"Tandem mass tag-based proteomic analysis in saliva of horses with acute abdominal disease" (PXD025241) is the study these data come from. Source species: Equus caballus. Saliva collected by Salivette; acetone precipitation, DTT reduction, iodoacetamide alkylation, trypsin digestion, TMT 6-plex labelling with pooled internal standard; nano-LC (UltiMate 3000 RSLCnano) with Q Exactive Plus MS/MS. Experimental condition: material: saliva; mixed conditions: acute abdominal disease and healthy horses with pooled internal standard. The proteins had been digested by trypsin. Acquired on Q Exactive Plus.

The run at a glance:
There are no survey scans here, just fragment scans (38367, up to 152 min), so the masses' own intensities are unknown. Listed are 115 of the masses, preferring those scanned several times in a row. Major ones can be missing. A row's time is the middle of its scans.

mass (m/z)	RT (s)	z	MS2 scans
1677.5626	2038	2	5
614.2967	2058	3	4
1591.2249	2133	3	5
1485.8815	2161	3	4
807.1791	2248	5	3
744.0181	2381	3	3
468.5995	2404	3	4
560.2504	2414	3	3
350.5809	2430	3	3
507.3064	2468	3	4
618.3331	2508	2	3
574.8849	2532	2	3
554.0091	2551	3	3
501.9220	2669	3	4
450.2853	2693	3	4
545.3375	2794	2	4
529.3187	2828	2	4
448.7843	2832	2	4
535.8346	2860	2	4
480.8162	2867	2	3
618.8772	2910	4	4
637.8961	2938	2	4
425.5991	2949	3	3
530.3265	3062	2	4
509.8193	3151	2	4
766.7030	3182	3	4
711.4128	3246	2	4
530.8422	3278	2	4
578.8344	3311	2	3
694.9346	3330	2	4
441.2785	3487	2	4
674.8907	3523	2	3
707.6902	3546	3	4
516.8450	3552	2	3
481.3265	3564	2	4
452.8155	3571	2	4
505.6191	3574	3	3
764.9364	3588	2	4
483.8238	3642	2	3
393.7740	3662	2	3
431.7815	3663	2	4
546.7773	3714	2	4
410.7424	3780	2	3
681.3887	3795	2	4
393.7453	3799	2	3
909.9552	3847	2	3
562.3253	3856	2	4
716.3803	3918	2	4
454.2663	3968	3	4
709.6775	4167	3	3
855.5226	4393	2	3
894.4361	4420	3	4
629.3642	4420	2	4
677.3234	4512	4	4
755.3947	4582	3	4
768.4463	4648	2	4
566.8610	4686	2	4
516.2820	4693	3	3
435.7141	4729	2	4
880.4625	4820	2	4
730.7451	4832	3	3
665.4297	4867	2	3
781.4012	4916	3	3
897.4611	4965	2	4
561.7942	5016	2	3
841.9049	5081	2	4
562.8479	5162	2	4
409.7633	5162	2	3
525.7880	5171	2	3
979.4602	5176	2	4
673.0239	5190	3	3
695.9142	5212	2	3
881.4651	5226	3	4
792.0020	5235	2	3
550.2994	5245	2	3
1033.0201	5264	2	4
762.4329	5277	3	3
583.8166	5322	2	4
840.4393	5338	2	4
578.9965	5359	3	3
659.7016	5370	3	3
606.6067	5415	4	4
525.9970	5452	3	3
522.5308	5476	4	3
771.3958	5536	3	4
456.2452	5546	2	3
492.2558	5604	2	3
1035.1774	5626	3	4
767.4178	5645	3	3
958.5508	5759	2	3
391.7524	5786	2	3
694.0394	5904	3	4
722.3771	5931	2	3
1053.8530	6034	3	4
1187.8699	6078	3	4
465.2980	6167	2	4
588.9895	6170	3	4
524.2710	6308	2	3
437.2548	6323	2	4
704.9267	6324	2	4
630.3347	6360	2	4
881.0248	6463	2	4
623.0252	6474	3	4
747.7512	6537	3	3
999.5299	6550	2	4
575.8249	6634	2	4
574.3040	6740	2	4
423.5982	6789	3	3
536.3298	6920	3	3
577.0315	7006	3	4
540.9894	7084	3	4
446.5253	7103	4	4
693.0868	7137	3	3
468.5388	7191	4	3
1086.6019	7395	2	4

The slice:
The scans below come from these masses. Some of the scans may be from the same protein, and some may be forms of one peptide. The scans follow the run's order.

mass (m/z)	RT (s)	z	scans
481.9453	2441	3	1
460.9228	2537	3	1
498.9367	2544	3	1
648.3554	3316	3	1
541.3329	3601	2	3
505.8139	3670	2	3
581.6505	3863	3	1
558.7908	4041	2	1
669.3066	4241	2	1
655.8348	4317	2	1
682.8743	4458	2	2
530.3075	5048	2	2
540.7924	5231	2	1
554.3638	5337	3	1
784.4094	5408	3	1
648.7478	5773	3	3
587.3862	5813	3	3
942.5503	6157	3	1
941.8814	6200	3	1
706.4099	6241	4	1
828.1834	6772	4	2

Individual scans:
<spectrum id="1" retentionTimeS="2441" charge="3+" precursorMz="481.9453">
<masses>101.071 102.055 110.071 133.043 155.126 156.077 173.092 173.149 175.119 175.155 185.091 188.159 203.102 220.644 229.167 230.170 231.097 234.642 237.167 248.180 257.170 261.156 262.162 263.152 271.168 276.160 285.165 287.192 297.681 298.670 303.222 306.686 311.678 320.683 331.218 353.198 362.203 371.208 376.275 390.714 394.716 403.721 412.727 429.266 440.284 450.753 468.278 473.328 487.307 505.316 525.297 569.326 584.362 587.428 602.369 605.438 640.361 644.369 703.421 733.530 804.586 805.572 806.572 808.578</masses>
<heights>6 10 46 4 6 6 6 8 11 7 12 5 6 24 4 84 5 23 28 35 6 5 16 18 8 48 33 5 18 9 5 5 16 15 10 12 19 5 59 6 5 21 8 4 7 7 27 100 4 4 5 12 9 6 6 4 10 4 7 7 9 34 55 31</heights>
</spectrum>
Identified fragments: 376.275 -> y1 +K(tmt); 473.328 -> y2 +P; 237.167 -> y2^2; 602.369 -> y3 +E; 703.421 -> y4 +T; 331.218 -> b1 +(tmt)-T; 468.278 -> b2 +H; 234.642 -> b2^2; 569.326 -> b3 +T; 285.165 -> b3^2; 640.361 -> b4 +A; 320.683 -> b4^2; 371.208 -> b5^2 +T; 584.362 -> y3-H2O; 276.160 -> b3-H2O^2; 311.678 -> b4-H2O^2; 362.203 -> b5-H2O^2; 412.727 -> b6-H2O^2; 303.222 -> a1; 440.284 -> a2; 173.092 -> int(TA); 185.091 -> int(TT-H2O); 203.102 -> int(TT); 231.097 -> int(TE); 102.055 -> imm. E; 110.071 -> imm. H; 230.170 -> tag ion
Candidate sequences: {"(tmt)-THTATTEPK(tmt)": 0.99}
From: Immunoglobulin heavy constant mu (IGHM, H9GZQ9)

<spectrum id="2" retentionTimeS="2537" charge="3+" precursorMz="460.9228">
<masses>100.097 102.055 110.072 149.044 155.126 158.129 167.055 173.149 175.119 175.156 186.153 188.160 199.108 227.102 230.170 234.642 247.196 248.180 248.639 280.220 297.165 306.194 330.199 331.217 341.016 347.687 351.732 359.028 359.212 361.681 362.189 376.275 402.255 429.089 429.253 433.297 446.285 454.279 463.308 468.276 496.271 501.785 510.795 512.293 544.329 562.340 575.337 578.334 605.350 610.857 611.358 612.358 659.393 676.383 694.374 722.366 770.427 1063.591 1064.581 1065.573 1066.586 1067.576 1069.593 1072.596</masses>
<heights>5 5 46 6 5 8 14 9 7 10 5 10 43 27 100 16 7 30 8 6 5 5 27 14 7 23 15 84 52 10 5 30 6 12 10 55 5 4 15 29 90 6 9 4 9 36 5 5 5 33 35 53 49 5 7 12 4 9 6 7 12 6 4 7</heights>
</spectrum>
Identified fragments: 376.275 -> y1 +K(tmt); 433.297 -> y2 +G; 562.340 -> y3 +E; 659.393 -> y4 +P; 330.199 -> y4^2; 359.212 -> b1 +(tmt)-E; 496.271 -> b2 +H; 248.639 -> b2^2; 297.165 -> b3^2 +P; 722.366 -> b4 +E; 544.329 -> y3-H2O; 770.427 -> y5-H2O; 331.217 -> a1; 468.276 -> a2; 694.374 -> a4; 102.055 -> imm. E; 110.072 -> imm. H; 230.170 -> tag ion
Candidate sequences: {"(tmt)-EHPEPEGK(tmt)": 0.99}
From: Immunoglobulin heavy constant mu (IGHM, H9GZQ9)

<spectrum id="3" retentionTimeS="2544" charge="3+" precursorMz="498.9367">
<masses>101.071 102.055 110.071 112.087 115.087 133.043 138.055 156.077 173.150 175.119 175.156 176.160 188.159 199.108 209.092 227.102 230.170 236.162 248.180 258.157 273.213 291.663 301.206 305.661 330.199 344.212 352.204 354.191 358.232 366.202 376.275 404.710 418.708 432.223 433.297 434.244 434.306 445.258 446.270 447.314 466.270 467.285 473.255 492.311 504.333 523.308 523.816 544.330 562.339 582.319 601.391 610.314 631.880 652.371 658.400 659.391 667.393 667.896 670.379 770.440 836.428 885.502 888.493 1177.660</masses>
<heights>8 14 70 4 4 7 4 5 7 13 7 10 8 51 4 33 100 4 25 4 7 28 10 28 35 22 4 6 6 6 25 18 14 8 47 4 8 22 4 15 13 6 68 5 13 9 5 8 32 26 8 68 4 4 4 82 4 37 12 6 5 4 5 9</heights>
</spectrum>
Against scan 2, this peptide measures about 114.04 Da heavier. Shared peaks include scan 2's y1, y2, y3, y4 and y4^2. Shifted by that mass, divided by the ion's charge: that scan's b1 to 473.255 (b2 here), b2 to 610.314 (b3 here), b2^2 to 305.661 (b3^2 here), b3^2 to 354.191 (b4^2 here).
Identified fragments: 376.275 -> y1 +K(tmt); 433.297 -> y2 +G; 562.339 -> y3 +E; 659.391 -> y4 +P; 330.199 -> y4^2; 344.212 -> b1 +(tmt)-N; 473.255 -> b2 +E; 610.314 -> b3 +H; 305.661 -> b3^2; 354.191 -> b4^2 +P; 418.708 -> b5^2 +E; 544.330 -> y3-H2O; 434.244 -> y6-H2O^2; 445.258 -> a2; 582.319 -> a3; 199.108 -> int(PE-CO); 209.092 -> int(PE-H2O); 227.102 -> int(PE); 102.055 -> imm. E; 110.071 -> imm. H; 230.170 -> tag ion
Candidate sequences: {"(tmt)-NEHPEPEGK(tmt)": 0.99}
From: Immunoglobulin heavy constant mu (IGHM, H9GZQ9)

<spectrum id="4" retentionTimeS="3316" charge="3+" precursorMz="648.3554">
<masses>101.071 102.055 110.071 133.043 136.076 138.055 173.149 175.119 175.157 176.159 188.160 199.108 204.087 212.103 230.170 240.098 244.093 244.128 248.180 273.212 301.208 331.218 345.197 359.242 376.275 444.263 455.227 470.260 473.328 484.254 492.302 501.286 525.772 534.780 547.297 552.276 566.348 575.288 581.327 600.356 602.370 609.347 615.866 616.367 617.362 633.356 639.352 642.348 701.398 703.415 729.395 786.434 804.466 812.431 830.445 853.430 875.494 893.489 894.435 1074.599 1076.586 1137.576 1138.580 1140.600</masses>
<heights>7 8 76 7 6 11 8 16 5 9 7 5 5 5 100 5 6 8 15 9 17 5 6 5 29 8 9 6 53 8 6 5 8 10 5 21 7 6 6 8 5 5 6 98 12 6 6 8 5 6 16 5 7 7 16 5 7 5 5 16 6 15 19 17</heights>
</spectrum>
Against scan 1, this peptide measures about 499.23 Da heavier. Recurring here: that scan's y1, y2, y3 and y4. Shifted by that mass, divided by the ion's charge: scan 1's b1 to 830.445 (b6 here), b2^2 to 484.254 (b7^2 here), b3^2 to 534.780 (b8^2 here).
Identified fragments: 376.275 -> y1 +K(tmt); 473.328 -> y2 +P; 602.370 -> y3 +E; 703.415 -> y4 +T; 804.466 -> y5 +T; 875.494 -> y6 +A; 444.263 -> b2 +(tmt)-VD; 501.286 -> b3 +G; 600.356 -> b4 +V; 729.395 -> b5 +E; 830.445 -> b6 +T; 484.254 -> b7^2 +H; 534.780 -> b8^2 +T; 812.431 -> b6-H2O; 525.772 -> b8-H2O^2; 701.398 -> a5; 642.348 -> parent-H2O^3; 102.055 -> imm. E; 110.071 -> imm. H; 230.170 -> tag ion
Candidate sequences: {"(tmt)-VDGVETHTATTEPK(tmt)": 0.99}
From: Immunoglobulin heavy constant mu (IGHM, H9GZQ9)

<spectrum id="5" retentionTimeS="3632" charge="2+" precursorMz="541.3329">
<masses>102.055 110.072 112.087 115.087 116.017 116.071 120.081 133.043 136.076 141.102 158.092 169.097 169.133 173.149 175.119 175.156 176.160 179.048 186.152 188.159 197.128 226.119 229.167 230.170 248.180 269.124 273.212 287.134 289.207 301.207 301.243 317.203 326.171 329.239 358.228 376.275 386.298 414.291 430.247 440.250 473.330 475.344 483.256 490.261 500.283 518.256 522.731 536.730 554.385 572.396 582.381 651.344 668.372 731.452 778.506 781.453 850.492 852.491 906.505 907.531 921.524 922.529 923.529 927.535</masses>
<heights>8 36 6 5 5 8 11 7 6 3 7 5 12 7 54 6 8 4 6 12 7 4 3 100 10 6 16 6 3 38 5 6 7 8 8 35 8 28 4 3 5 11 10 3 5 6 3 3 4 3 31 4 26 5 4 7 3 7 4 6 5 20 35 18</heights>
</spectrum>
Identified fragments: 175.119 -> y1 +R; 500.283 -> y4 +PVE; 668.372 -> y6 +PA; 781.453 -> y7 +L; 301.207 -> b1 +(tmt)-A; 414.291 -> b2 +L; 582.381 -> b4 +PA; 778.506 -> b6 +PV; 158.092 -> y1-NH3; 287.134 -> y2-NH3; 483.256 -> y4-NH3; 651.344 -> y6-NH3; 273.212 -> a1; 386.298 -> a2; 554.385 -> a4; 326.171 -> int(PVE); 102.055 -> imm. E; 112.087 -> imm. R-NH3; 230.170 -> tag ion
Candidate sequences: {"(tmt)-ALPAPVER": 0.98}
From: Immunoglobulin heavy constant mu (IGHM, H9GZQ9)

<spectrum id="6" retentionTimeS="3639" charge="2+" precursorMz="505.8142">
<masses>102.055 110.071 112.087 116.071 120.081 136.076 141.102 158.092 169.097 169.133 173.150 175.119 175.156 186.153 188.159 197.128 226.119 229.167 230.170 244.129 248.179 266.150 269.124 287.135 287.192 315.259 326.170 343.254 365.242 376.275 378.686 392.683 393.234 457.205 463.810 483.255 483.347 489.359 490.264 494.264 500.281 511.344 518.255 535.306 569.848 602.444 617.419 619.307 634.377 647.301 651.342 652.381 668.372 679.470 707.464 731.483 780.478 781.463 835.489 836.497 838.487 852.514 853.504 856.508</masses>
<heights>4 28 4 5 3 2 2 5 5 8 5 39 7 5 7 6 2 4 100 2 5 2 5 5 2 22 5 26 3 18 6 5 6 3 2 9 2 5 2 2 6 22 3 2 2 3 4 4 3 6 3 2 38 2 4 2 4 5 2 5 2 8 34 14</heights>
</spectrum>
Relative to scan 5, this peptide measures about 71.04 Da lighter. The peaks in common include that scan's y1, y4 and y6. Shifted by that mass: that scan's b2 to 343.254 (b1 here), b4 to 511.344 (b3 here), b6 to 707.464 (b5 here).
Identified fragments: 175.119 -> y1 +R; 500.281 -> y4 +PVE; 668.372 -> y6 +PA; 343.254 -> b1 +(tmt)-L; 511.344 -> b3 +PA; 707.464 -> b5 +PV; 158.092 -> y1-NH3; 287.135 -> y2-NH3; 483.255 -> y4-NH3; 651.342 -> y6-NH3; 315.259 -> a1; 483.347 -> a3; 679.470 -> a5; 266.150 -> int(PAP); 326.170 -> int(PVE); 494.264 -> int(PAPVE); 102.055 -> imm. E; 112.087 -> imm. R-NH3; 230.170 -> tag ion
Candidate sequences: {"(tmt)-LPAPVER": 0.85}
From: Immunoglobulin heavy constant mu (IGHM, H9GZQ9)

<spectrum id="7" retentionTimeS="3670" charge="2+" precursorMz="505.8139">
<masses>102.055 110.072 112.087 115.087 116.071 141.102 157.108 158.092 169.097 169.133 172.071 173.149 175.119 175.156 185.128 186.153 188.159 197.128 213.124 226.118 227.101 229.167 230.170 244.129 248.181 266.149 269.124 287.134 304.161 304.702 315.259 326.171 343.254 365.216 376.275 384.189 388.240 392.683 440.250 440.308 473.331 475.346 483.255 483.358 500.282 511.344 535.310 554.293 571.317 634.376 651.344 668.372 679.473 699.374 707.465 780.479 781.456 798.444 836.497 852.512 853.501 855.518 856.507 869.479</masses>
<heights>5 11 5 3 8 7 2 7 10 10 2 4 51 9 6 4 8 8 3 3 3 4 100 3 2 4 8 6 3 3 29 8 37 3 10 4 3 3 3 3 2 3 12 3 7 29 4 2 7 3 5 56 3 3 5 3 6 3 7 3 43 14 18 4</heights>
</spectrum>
Same precursor as scan 6. The peaks in common include scan 6's b1, b3, b5, y1, y4 and y6.
Identified fragments: 175.119 -> y1 +R; 304.161 -> y2 +E; 500.282 -> y4 +PV; 571.317 -> y5 +A; 668.372 -> y6 +P; 343.254 -> b1 +(tmt)-L; 440.308 -> b2 +P; 511.344 -> b3 +A; 707.465 -> b5 +PV; 157.108 -> y1-H2O; 158.092 -> y1-NH3; 287.134 -> y2-NH3; 483.255 -> y4-NH3; 554.293 -> y5-NH3; 651.344 -> y6-NH3; 315.259 -> a1; 679.473 -> a5; 141.102 -> int(PA-CO); 169.097 -> int(PA); 169.133 -> int(PV-CO); 197.128 -> int(PV); 266.149 -> int(PAP); 326.171 -> int(PVE); 365.216 -> int(PAPV); 102.055 -> imm. E; 112.087 -> imm. R-NH3; 230.170 -> tag ion
Candidate sequences: {"(tmt)-LPAPVER": 0.98}
From: Immunoglobulin heavy constant mu (IGHM, H9GZQ9)

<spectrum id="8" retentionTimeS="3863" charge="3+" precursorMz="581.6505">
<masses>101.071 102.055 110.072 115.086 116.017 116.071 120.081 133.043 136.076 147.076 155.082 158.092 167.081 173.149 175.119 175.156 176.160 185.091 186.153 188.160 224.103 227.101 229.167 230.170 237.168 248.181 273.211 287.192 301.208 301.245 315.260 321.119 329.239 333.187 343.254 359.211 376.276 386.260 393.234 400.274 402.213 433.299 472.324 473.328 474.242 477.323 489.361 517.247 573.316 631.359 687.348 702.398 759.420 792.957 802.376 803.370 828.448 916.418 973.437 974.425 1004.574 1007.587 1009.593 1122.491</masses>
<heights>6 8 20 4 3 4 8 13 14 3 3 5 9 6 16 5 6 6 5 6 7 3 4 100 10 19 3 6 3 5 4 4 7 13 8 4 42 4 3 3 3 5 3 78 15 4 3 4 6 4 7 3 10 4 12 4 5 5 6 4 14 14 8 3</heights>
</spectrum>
Identified fragments: 376.276 -> y1 +K(tmt); 473.328 -> y2 +P; 237.168 -> y2^2; 359.211 -> b1 +(tmt)-E; 474.242 -> b2 +D; 687.348 -> b4 +VN; 802.376 -> b5 +D; 916.418 -> b6 +N; 973.437 -> b7 +G; 102.055 -> imm. E; 230.170 -> tag ion
Candidate sequences: {"(tmt)-EDVNDNGPSIPK(tmt)": 0.99}
From: Desmocollin 2 (DSC2, F6UVP2)

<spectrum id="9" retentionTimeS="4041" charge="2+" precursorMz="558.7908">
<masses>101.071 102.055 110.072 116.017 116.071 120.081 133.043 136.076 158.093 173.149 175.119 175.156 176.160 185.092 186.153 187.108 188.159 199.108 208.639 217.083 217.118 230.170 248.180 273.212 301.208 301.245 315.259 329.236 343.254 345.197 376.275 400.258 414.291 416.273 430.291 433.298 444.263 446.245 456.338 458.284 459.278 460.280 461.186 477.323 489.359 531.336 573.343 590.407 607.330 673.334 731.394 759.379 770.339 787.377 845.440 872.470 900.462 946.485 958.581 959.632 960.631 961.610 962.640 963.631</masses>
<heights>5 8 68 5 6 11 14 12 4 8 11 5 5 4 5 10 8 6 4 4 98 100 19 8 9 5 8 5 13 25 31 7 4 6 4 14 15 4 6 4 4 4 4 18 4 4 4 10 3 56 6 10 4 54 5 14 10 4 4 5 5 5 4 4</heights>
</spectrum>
Identified fragments: 217.118 -> y2 +PT; 345.197 -> b1 +(tmt)-D; 444.263 -> b2 +V; 673.334 -> b4 +ND; 787.377 -> b5 +N; 900.462 -> b6 +L; 102.055 -> y1-H2O; 199.108 -> y2-H2O; 416.273 -> a2; 759.379 -> a5; 872.470 -> a6; 230.170 -> tag ion
Candidate sequences: {"(tmt)-DVNDNLPT": 0.95}
From: Desmocollin 2 (DSC2, F6UVP2)

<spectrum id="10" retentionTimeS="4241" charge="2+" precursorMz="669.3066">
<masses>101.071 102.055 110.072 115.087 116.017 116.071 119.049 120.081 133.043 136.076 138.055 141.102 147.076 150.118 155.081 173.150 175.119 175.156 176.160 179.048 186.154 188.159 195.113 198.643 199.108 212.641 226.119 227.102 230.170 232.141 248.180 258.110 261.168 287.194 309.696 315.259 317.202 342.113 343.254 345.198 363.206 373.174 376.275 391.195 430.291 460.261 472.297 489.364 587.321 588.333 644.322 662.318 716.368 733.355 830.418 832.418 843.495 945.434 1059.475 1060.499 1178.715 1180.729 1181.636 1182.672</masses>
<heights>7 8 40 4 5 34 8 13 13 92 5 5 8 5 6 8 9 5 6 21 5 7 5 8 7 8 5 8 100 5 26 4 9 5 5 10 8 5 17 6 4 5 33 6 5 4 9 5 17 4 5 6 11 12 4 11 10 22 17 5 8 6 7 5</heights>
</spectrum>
Identified fragments: 116.071 -> y1 +P; 343.254 -> b1 +(tmt)-I; 472.297 -> b2 +E; 587.321 -> b3 +D; 716.368 -> b4 +E; 830.418 -> b5 +N; 945.434 -> b6 +D; 1059.475 -> b7 +N; 315.259 -> a1; 102.055 -> imm. E; 136.076 -> imm. Y; 230.170 -> tag ion
Candidate sequences: {"(tmt)-IEDENDNYP": 0.99}
From: Desmocollin 2 (DSC2, F6UVP2)

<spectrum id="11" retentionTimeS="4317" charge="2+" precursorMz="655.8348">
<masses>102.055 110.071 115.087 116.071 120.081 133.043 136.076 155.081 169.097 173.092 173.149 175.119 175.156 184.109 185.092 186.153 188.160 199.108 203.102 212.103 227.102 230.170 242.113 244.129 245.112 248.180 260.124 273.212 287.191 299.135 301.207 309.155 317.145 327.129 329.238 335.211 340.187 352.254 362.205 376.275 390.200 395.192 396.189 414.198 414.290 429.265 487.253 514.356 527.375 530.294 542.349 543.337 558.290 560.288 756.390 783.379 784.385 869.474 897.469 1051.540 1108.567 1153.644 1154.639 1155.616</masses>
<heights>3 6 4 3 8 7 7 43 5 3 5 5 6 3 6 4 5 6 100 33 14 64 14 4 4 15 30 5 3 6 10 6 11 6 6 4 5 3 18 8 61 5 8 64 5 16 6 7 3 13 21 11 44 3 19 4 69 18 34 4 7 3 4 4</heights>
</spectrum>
Identified fragments: 203.102 -> y2 +PS; 260.124 -> y3 +G; 317.145 -> y4 +G; 414.198 -> y5 +P; 390.200 -> b1 +(tmt)-C(cam); 487.253 -> b2 +P; 558.290 -> b3 +A; 784.385 -> b5 +PE; 897.469 -> b6 +L; 1051.540 -> b8 +PG; 1108.567 -> b9 +G; 185.092 -> y2-H2O; 242.113 -> y3-H2O; 299.135 -> y4-H2O; 396.189 -> y5-H2O; 362.205 -> a1; 530.294 -> a3; 756.390 -> a5; 869.474 -> a6; 155.081 -> int(PG); 169.097 -> int(PA); 199.108 -> int(PE-CO); 212.103 -> int(PGG); 227.102 -> int(PE); 309.155 -> int(PGGP); 340.187 -> int(PEL); 395.192 -> int(PAPE); 102.055 -> imm. E; 133.043 -> imm. C(cam); 230.170 -> tag ion
Candidate sequences: {"(tmt)-C(cam)PAPELPGGPS": 0.99}
From: Immunoglobulin heavy constant mu (IGHM, H9GZQ9)

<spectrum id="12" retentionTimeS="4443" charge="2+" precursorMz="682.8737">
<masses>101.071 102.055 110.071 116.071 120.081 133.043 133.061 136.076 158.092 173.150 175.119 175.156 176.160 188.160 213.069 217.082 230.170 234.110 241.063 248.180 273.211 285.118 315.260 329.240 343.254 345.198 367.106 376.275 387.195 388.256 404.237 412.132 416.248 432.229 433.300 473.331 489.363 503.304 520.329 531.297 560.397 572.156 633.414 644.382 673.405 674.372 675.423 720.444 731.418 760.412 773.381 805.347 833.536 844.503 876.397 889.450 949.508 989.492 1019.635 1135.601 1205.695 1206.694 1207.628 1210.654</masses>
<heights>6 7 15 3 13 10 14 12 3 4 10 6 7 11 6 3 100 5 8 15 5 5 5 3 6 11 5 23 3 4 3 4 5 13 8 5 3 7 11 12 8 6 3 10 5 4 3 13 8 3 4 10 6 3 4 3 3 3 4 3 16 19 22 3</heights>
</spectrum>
Identified fragments: 376.275 -> y1 +K(tmt); 489.363 -> y2 +L; 560.397 -> y3 +A; 675.423 -> y4 +D; 949.508 -> y6 +NC(cam); 416.248 -> b1 +(tmt)-W; 805.347 -> b4 +NC(cam)D; 876.397 -> b5 +A; 388.256 -> a1; 133.043 -> imm. C(cam); 230.170 -> tag ion
Candidate sequences: {"(tmt)-WNC(cam)DALK(tmt)": 0.70}
From: Immunoglobulin heavy constant mu (IGHM, H9GZQ9), if the peptide is right

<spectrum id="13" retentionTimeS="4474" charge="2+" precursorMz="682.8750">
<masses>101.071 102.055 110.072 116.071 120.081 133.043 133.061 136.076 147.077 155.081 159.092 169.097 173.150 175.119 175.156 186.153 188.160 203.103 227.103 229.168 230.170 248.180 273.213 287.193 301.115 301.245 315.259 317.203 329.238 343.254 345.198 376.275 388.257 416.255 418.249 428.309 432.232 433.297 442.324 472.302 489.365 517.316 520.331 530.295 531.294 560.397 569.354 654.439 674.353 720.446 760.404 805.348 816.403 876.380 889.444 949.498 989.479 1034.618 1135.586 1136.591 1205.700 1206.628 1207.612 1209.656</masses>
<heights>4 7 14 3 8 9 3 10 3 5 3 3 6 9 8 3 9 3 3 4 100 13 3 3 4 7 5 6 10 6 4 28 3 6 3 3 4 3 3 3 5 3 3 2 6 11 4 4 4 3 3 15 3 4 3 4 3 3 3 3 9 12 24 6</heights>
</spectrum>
Identified fragments: 376.275 -> y1 +K(tmt); 489.365 -> y2 +L; 560.397 -> y3 +A; 949.498 -> y6 +NC(cam)D; 416.255 -> b1 +(tmt)-W; 530.295 -> b2 +N; 805.348 -> b4 +C(cam)D; 876.380 -> b5 +A; 989.479 -> b6 +L; 388.257 -> a1; 674.353 -> parent-NH3^2; 133.043 -> imm. C(cam); 159.092 -> imm. W; 230.170 -> tag ion
Candidate sequences: {"(tmt)-WNC(cam)DALK(tmt)": 0.95}
From: Immunoglobulin heavy constant mu (IGHM, H9GZQ9)

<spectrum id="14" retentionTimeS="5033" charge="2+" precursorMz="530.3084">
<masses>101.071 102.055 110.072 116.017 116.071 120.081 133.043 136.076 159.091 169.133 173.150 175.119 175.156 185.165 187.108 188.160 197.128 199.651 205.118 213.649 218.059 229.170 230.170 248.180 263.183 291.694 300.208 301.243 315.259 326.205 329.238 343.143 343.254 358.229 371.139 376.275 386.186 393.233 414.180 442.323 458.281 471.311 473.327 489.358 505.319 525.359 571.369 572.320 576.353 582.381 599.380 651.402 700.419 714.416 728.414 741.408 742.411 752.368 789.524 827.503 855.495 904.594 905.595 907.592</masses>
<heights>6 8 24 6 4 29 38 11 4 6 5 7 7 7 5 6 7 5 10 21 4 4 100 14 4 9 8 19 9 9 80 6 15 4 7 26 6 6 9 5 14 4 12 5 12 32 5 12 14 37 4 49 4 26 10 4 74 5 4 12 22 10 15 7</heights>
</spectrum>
Identified fragments: 205.118 -> y2 +VS; 329.238 -> b1 +(tmt)-V; 525.359 -> b3 +PV; 582.381 -> b4 +G; 742.411 -> b5 +C(cam); 855.495 -> b6 +L; 187.108 -> y2-H2O; 301.243 -> a1; 714.416 -> a5; 827.503 -> a6; 414.180 -> int(PVGC(cam)); 133.043 -> imm. C(cam); 230.170 -> tag ion
Candidate sequences: {"(tmt)-VPVGC(cam)LVS": 0.98}
From: Immunoglobulin heavy constant mu (IGHM, H9GZQ9)

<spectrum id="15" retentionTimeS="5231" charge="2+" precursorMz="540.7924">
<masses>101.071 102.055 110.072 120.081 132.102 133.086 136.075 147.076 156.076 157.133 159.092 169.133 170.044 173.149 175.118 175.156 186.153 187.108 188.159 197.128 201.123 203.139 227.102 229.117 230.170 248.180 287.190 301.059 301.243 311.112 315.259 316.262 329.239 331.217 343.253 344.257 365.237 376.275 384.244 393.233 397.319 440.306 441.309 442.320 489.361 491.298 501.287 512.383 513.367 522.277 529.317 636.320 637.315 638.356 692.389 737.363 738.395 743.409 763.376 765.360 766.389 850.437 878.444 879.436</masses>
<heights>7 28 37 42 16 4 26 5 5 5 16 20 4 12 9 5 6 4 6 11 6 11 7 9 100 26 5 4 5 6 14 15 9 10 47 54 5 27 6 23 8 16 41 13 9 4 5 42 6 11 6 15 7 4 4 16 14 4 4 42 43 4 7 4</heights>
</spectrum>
Identified fragments: 132.102 -> y1 +L; 203.139 -> y2 +A; 393.233 -> b1 +(tmt)-Y; 522.277 -> b2 +E; 636.320 -> b3 +N; 765.360 -> b4 +E; 878.444 -> b5 +L; 365.237 -> a1; 737.363 -> a4; 102.055 -> imm. E; 136.075 -> imm. Y; 230.170 -> tag ion
Candidate sequences: {"(tmt)-YENELAL": 0.98}

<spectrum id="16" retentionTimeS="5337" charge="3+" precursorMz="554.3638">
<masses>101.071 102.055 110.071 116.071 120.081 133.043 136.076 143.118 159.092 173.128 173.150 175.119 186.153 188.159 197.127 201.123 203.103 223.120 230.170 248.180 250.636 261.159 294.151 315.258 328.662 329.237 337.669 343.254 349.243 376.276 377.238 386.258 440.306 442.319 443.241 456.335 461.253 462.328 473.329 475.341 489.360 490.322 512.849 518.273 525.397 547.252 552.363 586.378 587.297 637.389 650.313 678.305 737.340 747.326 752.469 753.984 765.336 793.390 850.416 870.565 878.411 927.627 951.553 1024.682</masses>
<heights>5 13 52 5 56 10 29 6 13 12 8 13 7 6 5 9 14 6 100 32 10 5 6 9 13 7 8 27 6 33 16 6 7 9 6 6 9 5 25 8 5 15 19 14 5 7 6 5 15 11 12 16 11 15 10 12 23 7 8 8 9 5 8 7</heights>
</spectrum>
Identified fragments: 376.276 -> y1 +K(tmt); 473.329 -> y2 +P; 927.627 -> y4 +PK(tmt); 1024.682 -> y5 +P; 512.849 -> y5^2; 586.378 -> y6^2 +F; 377.238 -> b1 +(tmt)-F; 490.322 -> b2 +I; 637.389 -> b3 +F; 349.243 -> a1; 462.328 -> a2; 120.081 -> imm. F; 230.170 -> tag ion
Candidate sequences: {"(tmt)-FIFPPK(tmt)PK(tmt)": 0.99}
From: Immunoglobulin heavy constant mu (IGHM, H9GZQ9)

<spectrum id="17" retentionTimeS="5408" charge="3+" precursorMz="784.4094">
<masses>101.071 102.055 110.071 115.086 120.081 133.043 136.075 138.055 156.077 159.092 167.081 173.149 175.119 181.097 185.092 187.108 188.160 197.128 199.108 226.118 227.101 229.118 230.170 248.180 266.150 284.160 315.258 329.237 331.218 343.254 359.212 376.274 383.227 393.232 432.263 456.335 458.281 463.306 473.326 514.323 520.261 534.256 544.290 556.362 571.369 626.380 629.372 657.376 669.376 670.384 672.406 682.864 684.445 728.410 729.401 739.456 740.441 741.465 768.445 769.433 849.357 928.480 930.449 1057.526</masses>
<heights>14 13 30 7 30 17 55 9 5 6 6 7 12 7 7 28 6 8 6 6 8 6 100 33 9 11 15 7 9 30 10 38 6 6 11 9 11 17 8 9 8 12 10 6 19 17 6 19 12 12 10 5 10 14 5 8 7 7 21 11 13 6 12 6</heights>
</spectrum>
Identified fragments: 376.274 -> y1 +K(tmt); 463.306 -> y2 +S; 739.456 -> y4 +LY; 331.218 -> b1 +(tmt)-T; 432.263 -> b2 +T; 728.410 -> b5 +PAQ; 101.071 -> imm. Q; 120.081 -> imm. F; 136.075 -> imm. Y; 230.170 -> tag ion
Candidate sequences: {"(tmt)-TTPAQLDSDGSYFLYSK(tmt)": 0.85}
From: Immunoglobulin heavy constant mu (IGHM, H9GZQ9) (or a close relative)

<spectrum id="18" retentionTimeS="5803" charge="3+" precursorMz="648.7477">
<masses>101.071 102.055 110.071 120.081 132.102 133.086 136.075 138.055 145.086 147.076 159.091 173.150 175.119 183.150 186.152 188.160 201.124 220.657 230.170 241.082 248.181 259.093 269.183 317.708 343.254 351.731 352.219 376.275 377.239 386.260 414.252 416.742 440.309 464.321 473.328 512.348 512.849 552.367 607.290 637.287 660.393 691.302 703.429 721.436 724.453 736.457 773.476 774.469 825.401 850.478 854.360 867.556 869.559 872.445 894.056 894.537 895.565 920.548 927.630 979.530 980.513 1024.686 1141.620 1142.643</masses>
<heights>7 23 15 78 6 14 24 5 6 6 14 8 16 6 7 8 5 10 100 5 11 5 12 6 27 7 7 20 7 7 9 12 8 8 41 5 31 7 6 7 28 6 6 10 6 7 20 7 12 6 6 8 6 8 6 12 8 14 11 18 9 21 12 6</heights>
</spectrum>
Compared with scan 16, the neutral mass is about 283.15 Da heavier. Recurring here: scan 16's y1, y2, y4, y5 and y5^2. Shifted by that mass: that scan's b1 to 660.393 (b4 here), b2 to 773.476 (b5 here), b3 to 920.548 (b6 here).
Identified fragments: 376.275 -> y1 +K(tmt); 473.328 -> y2 +P; 927.630 -> y4 +PK(tmt); 464.321 -> y4^2; 1024.686 -> y5 +P; 512.849 -> y5^2; 414.252 -> b2 +(tmt)-PS; 660.393 -> b4 +VF; 773.476 -> b5 +I; 920.548 -> b6 +F; 736.457 -> b9^2 +PPK(tmt); 386.260 -> a2; 552.367 -> int(PPK(tmt)); 120.081 -> imm. F; 230.170 -> tag ion
Candidate sequences: {"(tmt)-PSVFIFPPK(tmt)PK(tmt)": 0.99}
From: Immunoglobulin heavy constant mu (IGHM, H9GZQ9)

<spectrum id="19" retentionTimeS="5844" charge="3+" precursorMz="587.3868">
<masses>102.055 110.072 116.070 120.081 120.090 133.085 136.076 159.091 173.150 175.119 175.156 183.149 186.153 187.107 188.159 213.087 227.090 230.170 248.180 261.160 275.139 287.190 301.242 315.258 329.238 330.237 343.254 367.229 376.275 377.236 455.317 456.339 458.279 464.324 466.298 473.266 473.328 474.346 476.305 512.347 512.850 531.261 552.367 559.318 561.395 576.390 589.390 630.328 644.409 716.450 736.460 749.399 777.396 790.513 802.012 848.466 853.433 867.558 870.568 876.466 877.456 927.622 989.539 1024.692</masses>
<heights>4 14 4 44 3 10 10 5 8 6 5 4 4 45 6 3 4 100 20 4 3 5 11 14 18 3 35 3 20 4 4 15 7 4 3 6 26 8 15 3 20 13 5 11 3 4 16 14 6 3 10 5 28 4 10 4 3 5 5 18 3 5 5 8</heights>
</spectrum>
Against scan 16, the neutral mass is about 99.07 Da heavier. Recurring here: scan 16's y1, y2, y5 and y5^2. Moved by the same mass: that scan's b1 to 476.305 (b2 here), b2 to 589.390 (b3 here), b3 to 736.460 (b4 here).
Identified fragments: 376.275 -> y1 +K(tmt); 473.328 -> y2 +P; 464.324 -> y4^2 +PK(tmt); 1024.692 -> y5 +P; 512.850 -> y5^2; 716.450 -> y8^2 +FIF; 329.238 -> b1 +(tmt)-V; 476.305 -> b2 +F; 589.390 -> b3 +I; 736.460 -> b4 +F; 644.409 -> b7^2 +PPK(tmt); 455.317 -> y2-H2O; 301.242 -> a1; 561.395 -> a3; 552.367 -> int(PPK(tmt)); 120.081 -> imm. F; 230.170 -> tag ion
Candidate sequences: {"(tmt)-VFIFPPK(tmt)PK(tmt)": 0.99}
From: Immunoglobulin heavy constant mu (IGHM, H9GZQ9)

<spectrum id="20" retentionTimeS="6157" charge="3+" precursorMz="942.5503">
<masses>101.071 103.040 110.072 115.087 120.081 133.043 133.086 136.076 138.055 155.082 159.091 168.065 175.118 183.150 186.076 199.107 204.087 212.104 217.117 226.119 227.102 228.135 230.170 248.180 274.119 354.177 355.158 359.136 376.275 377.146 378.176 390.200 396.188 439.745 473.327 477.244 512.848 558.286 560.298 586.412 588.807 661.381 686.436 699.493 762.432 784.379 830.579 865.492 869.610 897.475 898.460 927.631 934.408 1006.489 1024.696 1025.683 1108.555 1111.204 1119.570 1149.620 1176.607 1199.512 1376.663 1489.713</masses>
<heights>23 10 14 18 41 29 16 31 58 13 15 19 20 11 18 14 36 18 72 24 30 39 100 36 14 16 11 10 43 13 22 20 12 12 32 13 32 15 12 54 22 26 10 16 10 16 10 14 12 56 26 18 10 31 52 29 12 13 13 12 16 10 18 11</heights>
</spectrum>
Identified fragments: 376.275 -> y1 +K(tmt); 473.327 -> y2 +P; 830.579 -> y3 +K(tmt); 927.631 -> y4 +P; 1024.696 -> y5 +P; 512.848 -> y5^2; 390.200 -> b1 +(tmt)-C(cam); 558.286 -> b3 +PA; 784.379 -> b5 +PE; 897.475 -> b6 +L; 1108.555 -> b9 +PGG; 212.104 -> int(PGG); 396.188 -> int(PGGPS); 120.081 -> imm. F; 133.043 -> imm. C(cam); 230.170 -> tag ion
Candidate sequences: {"(tmt)-C(cam)PAPELPGGPSVFIFPPK(tmt)PK(tmt) selected as M+3": 0.99}
From: Immunoglobulin heavy constant mu (IGHM, H9GZQ9)

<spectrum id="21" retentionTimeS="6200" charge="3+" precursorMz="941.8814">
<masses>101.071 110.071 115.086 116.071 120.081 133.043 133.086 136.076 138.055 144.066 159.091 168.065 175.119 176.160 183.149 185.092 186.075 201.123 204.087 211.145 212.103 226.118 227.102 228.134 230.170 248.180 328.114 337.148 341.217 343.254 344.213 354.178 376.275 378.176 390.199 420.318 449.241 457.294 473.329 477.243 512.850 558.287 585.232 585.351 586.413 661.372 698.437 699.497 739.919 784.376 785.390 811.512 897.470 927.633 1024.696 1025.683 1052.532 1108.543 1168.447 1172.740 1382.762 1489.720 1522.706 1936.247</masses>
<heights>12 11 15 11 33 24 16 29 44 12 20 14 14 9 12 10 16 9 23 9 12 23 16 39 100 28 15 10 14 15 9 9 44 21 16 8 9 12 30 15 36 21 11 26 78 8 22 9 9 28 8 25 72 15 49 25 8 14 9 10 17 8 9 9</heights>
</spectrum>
Identified fragments: 376.275 -> y1 +K(tmt); 473.329 -> y2 +P; 927.633 -> y4 +PK(tmt); 1024.696 -> y5 +P; 512.850 -> y5^2; 390.199 -> b1 +(tmt)-C(cam); 558.287 -> b3 +PA; 784.376 -> b5 +PE; 897.470 -> b6 +L; 212.103 -> int(PGG); 120.081 -> imm. F; 133.043 -> imm. C(cam); 230.170 -> tag ion
Candidate sequences: {"(tmt)-C(cam)PAPELPGGPSVFIFPPK(tmt)PK(tmt) selected as M+1": 0.90}
From: Immunoglobulin heavy constant mu (IGHM, H9GZQ9)

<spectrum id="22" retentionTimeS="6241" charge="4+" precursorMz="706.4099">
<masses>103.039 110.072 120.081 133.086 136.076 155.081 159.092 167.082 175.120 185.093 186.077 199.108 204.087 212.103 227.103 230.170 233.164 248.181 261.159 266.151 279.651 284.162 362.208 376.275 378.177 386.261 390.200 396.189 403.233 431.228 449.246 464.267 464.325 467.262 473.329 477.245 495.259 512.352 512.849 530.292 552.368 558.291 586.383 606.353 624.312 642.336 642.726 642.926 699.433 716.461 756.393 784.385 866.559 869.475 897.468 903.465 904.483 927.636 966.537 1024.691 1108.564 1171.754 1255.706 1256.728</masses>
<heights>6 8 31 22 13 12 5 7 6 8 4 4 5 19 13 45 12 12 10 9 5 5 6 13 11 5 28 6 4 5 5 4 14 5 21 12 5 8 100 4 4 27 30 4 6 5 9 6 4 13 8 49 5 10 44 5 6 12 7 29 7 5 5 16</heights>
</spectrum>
Relative to scan 18, this peptide measures about 878.39 Da heavier. The peaks in common include scan 18's y1, y2, y4, y4^2, y5 and y5^2.
Identified fragments: 376.275 -> y1 +K(tmt); 473.329 -> y2 +P; 927.636 -> y4 +PK(tmt); 464.325 -> y4^2; 1024.691 -> y5 +P; 512.849 -> y5^2; 1171.754 -> y6 +F; 586.383 -> y6^2; 642.926 -> y7^2 +I; 716.461 -> y8^2 +F; 642.726 -> y14^3; 390.200 -> b1 +(tmt)-C(cam); 558.291 -> b3 +PA; 784.385 -> b5 +PE; 897.468 -> b6 +L; 1108.564 -> b9 +PGG; 362.208 -> a1; 530.292 -> a3; 756.393 -> a5; 869.475 -> a6; 155.081 -> int(PG); 167.082 -> int(PS-H2O); 185.093 -> int(PS); 199.108 -> int(PE-CO); 212.103 -> int(PGG); 227.103 -> int(PE); 233.164 -> int(FI-CO); 261.159 -> int(FI); 266.151 -> int(PAP); 284.162 -> int(PSV); 396.189 -> int(PGGPS); 431.228 -> int(PSVF); 495.259 -> int(PGGPSV); 552.368 -> int(PPK(tmt)); 120.081 -> imm. F; 230.170 -> tag ion
Candidate sequences: {"(tmt)-C(cam)PAPELPGGPSVFIFPPK(tmt)PK(tmt)": 0.99}
From: Immunoglobulin heavy constant mu (IGHM, H9GZQ9)

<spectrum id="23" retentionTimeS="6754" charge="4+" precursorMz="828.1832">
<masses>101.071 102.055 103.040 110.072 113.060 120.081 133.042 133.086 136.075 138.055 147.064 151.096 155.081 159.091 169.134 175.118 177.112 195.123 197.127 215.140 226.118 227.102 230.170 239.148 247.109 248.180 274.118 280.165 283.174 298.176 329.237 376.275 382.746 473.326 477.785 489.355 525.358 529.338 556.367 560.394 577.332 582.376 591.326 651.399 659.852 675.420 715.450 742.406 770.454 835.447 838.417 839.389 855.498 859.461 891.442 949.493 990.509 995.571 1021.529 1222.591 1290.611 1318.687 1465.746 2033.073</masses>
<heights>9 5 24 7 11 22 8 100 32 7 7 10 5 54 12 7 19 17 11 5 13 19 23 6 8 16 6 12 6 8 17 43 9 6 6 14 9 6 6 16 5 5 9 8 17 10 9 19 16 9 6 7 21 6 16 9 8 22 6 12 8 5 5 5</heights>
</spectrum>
Relative to scan 13, this peptide measures about 1944.97 Da heavier. Recurring here: scan 13's y1, y2, y3 and y6.
Identified fragments: 376.275 -> y1 +K(tmt); 489.355 -> y2 +L; 560.394 -> y3 +A; 675.420 -> y4 +D; 835.447 -> y5 +C(cam); 949.493 -> y6 +N; 1222.591 -> y8 +SW; 329.237 -> b1 +(tmt)-V; 525.358 -> b3 +PV; 582.376 -> b4 +G; 742.406 -> b5 +C(cam); 855.498 -> b6 +L; 1318.687 -> b10; 1465.746 -> b11 +F; 280.165 -> int(PVT-H2O); 298.176 -> int(PVT); 102.055 -> imm. E; 120.081 -> imm. F; 133.042 -> imm. C(cam); 136.075 -> imm. Y; 159.091 -> imm. W; 230.170 -> tag ion
Candidate sequences: {"(tmt)-VPVGC(cam)LVSNYFPEPVTVSWNC(cam)DALK(tmt)": 0.99}
From: Immunoglobulin heavy constant mu (IGHM, H9GZQ9)

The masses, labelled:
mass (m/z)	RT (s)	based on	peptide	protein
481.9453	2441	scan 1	(tmt)-THTATTEPK(tmt)	IGHM
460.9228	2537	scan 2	(tmt)-EHPEPEGK(tmt)	IGHM
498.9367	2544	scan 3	(tmt)-NEHPEPEGK(tmt)	IGHM
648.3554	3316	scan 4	(tmt)-VDGVETHTATTEPK(tmt)	IGHM
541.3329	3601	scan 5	(tmt)-ALPAPVER	IGHM
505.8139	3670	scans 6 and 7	(tmt)-LPAPVER	IGHM
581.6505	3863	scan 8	(tmt)-EDVNDNGPSIPK(tmt)	DSC2
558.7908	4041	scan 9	(tmt)-DVNDNLPT	DSC2
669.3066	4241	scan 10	(tmt)-IEDENDNYP	DSC2
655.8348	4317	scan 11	(tmt)-C(cam)PAPELPGGPS	IGHM
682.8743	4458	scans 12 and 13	(tmt)-WNC(cam)DALK(tmt)	IGHM
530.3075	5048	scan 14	(tmt)-VPVGC(cam)LVS	IGHM
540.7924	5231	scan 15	(tmt)-YENELAL	-
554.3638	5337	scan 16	(tmt)-FIFPPK(tmt)PK(tmt)	IGHM
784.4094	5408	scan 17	(tmt)-TTPAQLDSDGSYFLYSK(tmt)	IGHM (or a close relative)
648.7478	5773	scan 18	(tmt)-PSVFIFPPK(tmt)PK(tmt)	IGHM
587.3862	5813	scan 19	(tmt)-VFIFPPK(tmt)PK(tmt)	IGHM
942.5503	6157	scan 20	(tmt)-C(cam)PAPELPGGPSVFIFPPK(tmt)PK(tmt) selected as M+3	IGHM
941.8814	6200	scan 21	(tmt)-C(cam)PAPELPGGPSVFIFPPK(tmt)PK(tmt) selected as M+1	IGHM
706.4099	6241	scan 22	(tmt)-C(cam)PAPELPGGPSVFIFPPK(tmt)PK(tmt)	IGHM
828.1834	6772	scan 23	(tmt)-VPVGC(cam)LVSNYFPEPVTVSWNC(cam)DALK(tmt)	IGHM

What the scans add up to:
- Scans 1, 2, 3, 4, 5, 6, 7, 11, 13, 14, 16, 17, 18, 19, 20, 21, 22 and 23: 15 peptides of Immunoglobulin heavy constant mu (IGHM, H9GZQ9). These scans cover residues 152-176, 236-255, 286-299, 334-341, 391-399 and 402-418 of its 525 residues. 1 of the peptides could also come from a close relative. Scan 12 may belong here too.
- Scans 8, 9 and 10: 3 peptides of Desmocollin 2 (DSC2, F6UVP2). These scans cover residues 230-238, 344-351 and 565-576 of its 897 residues.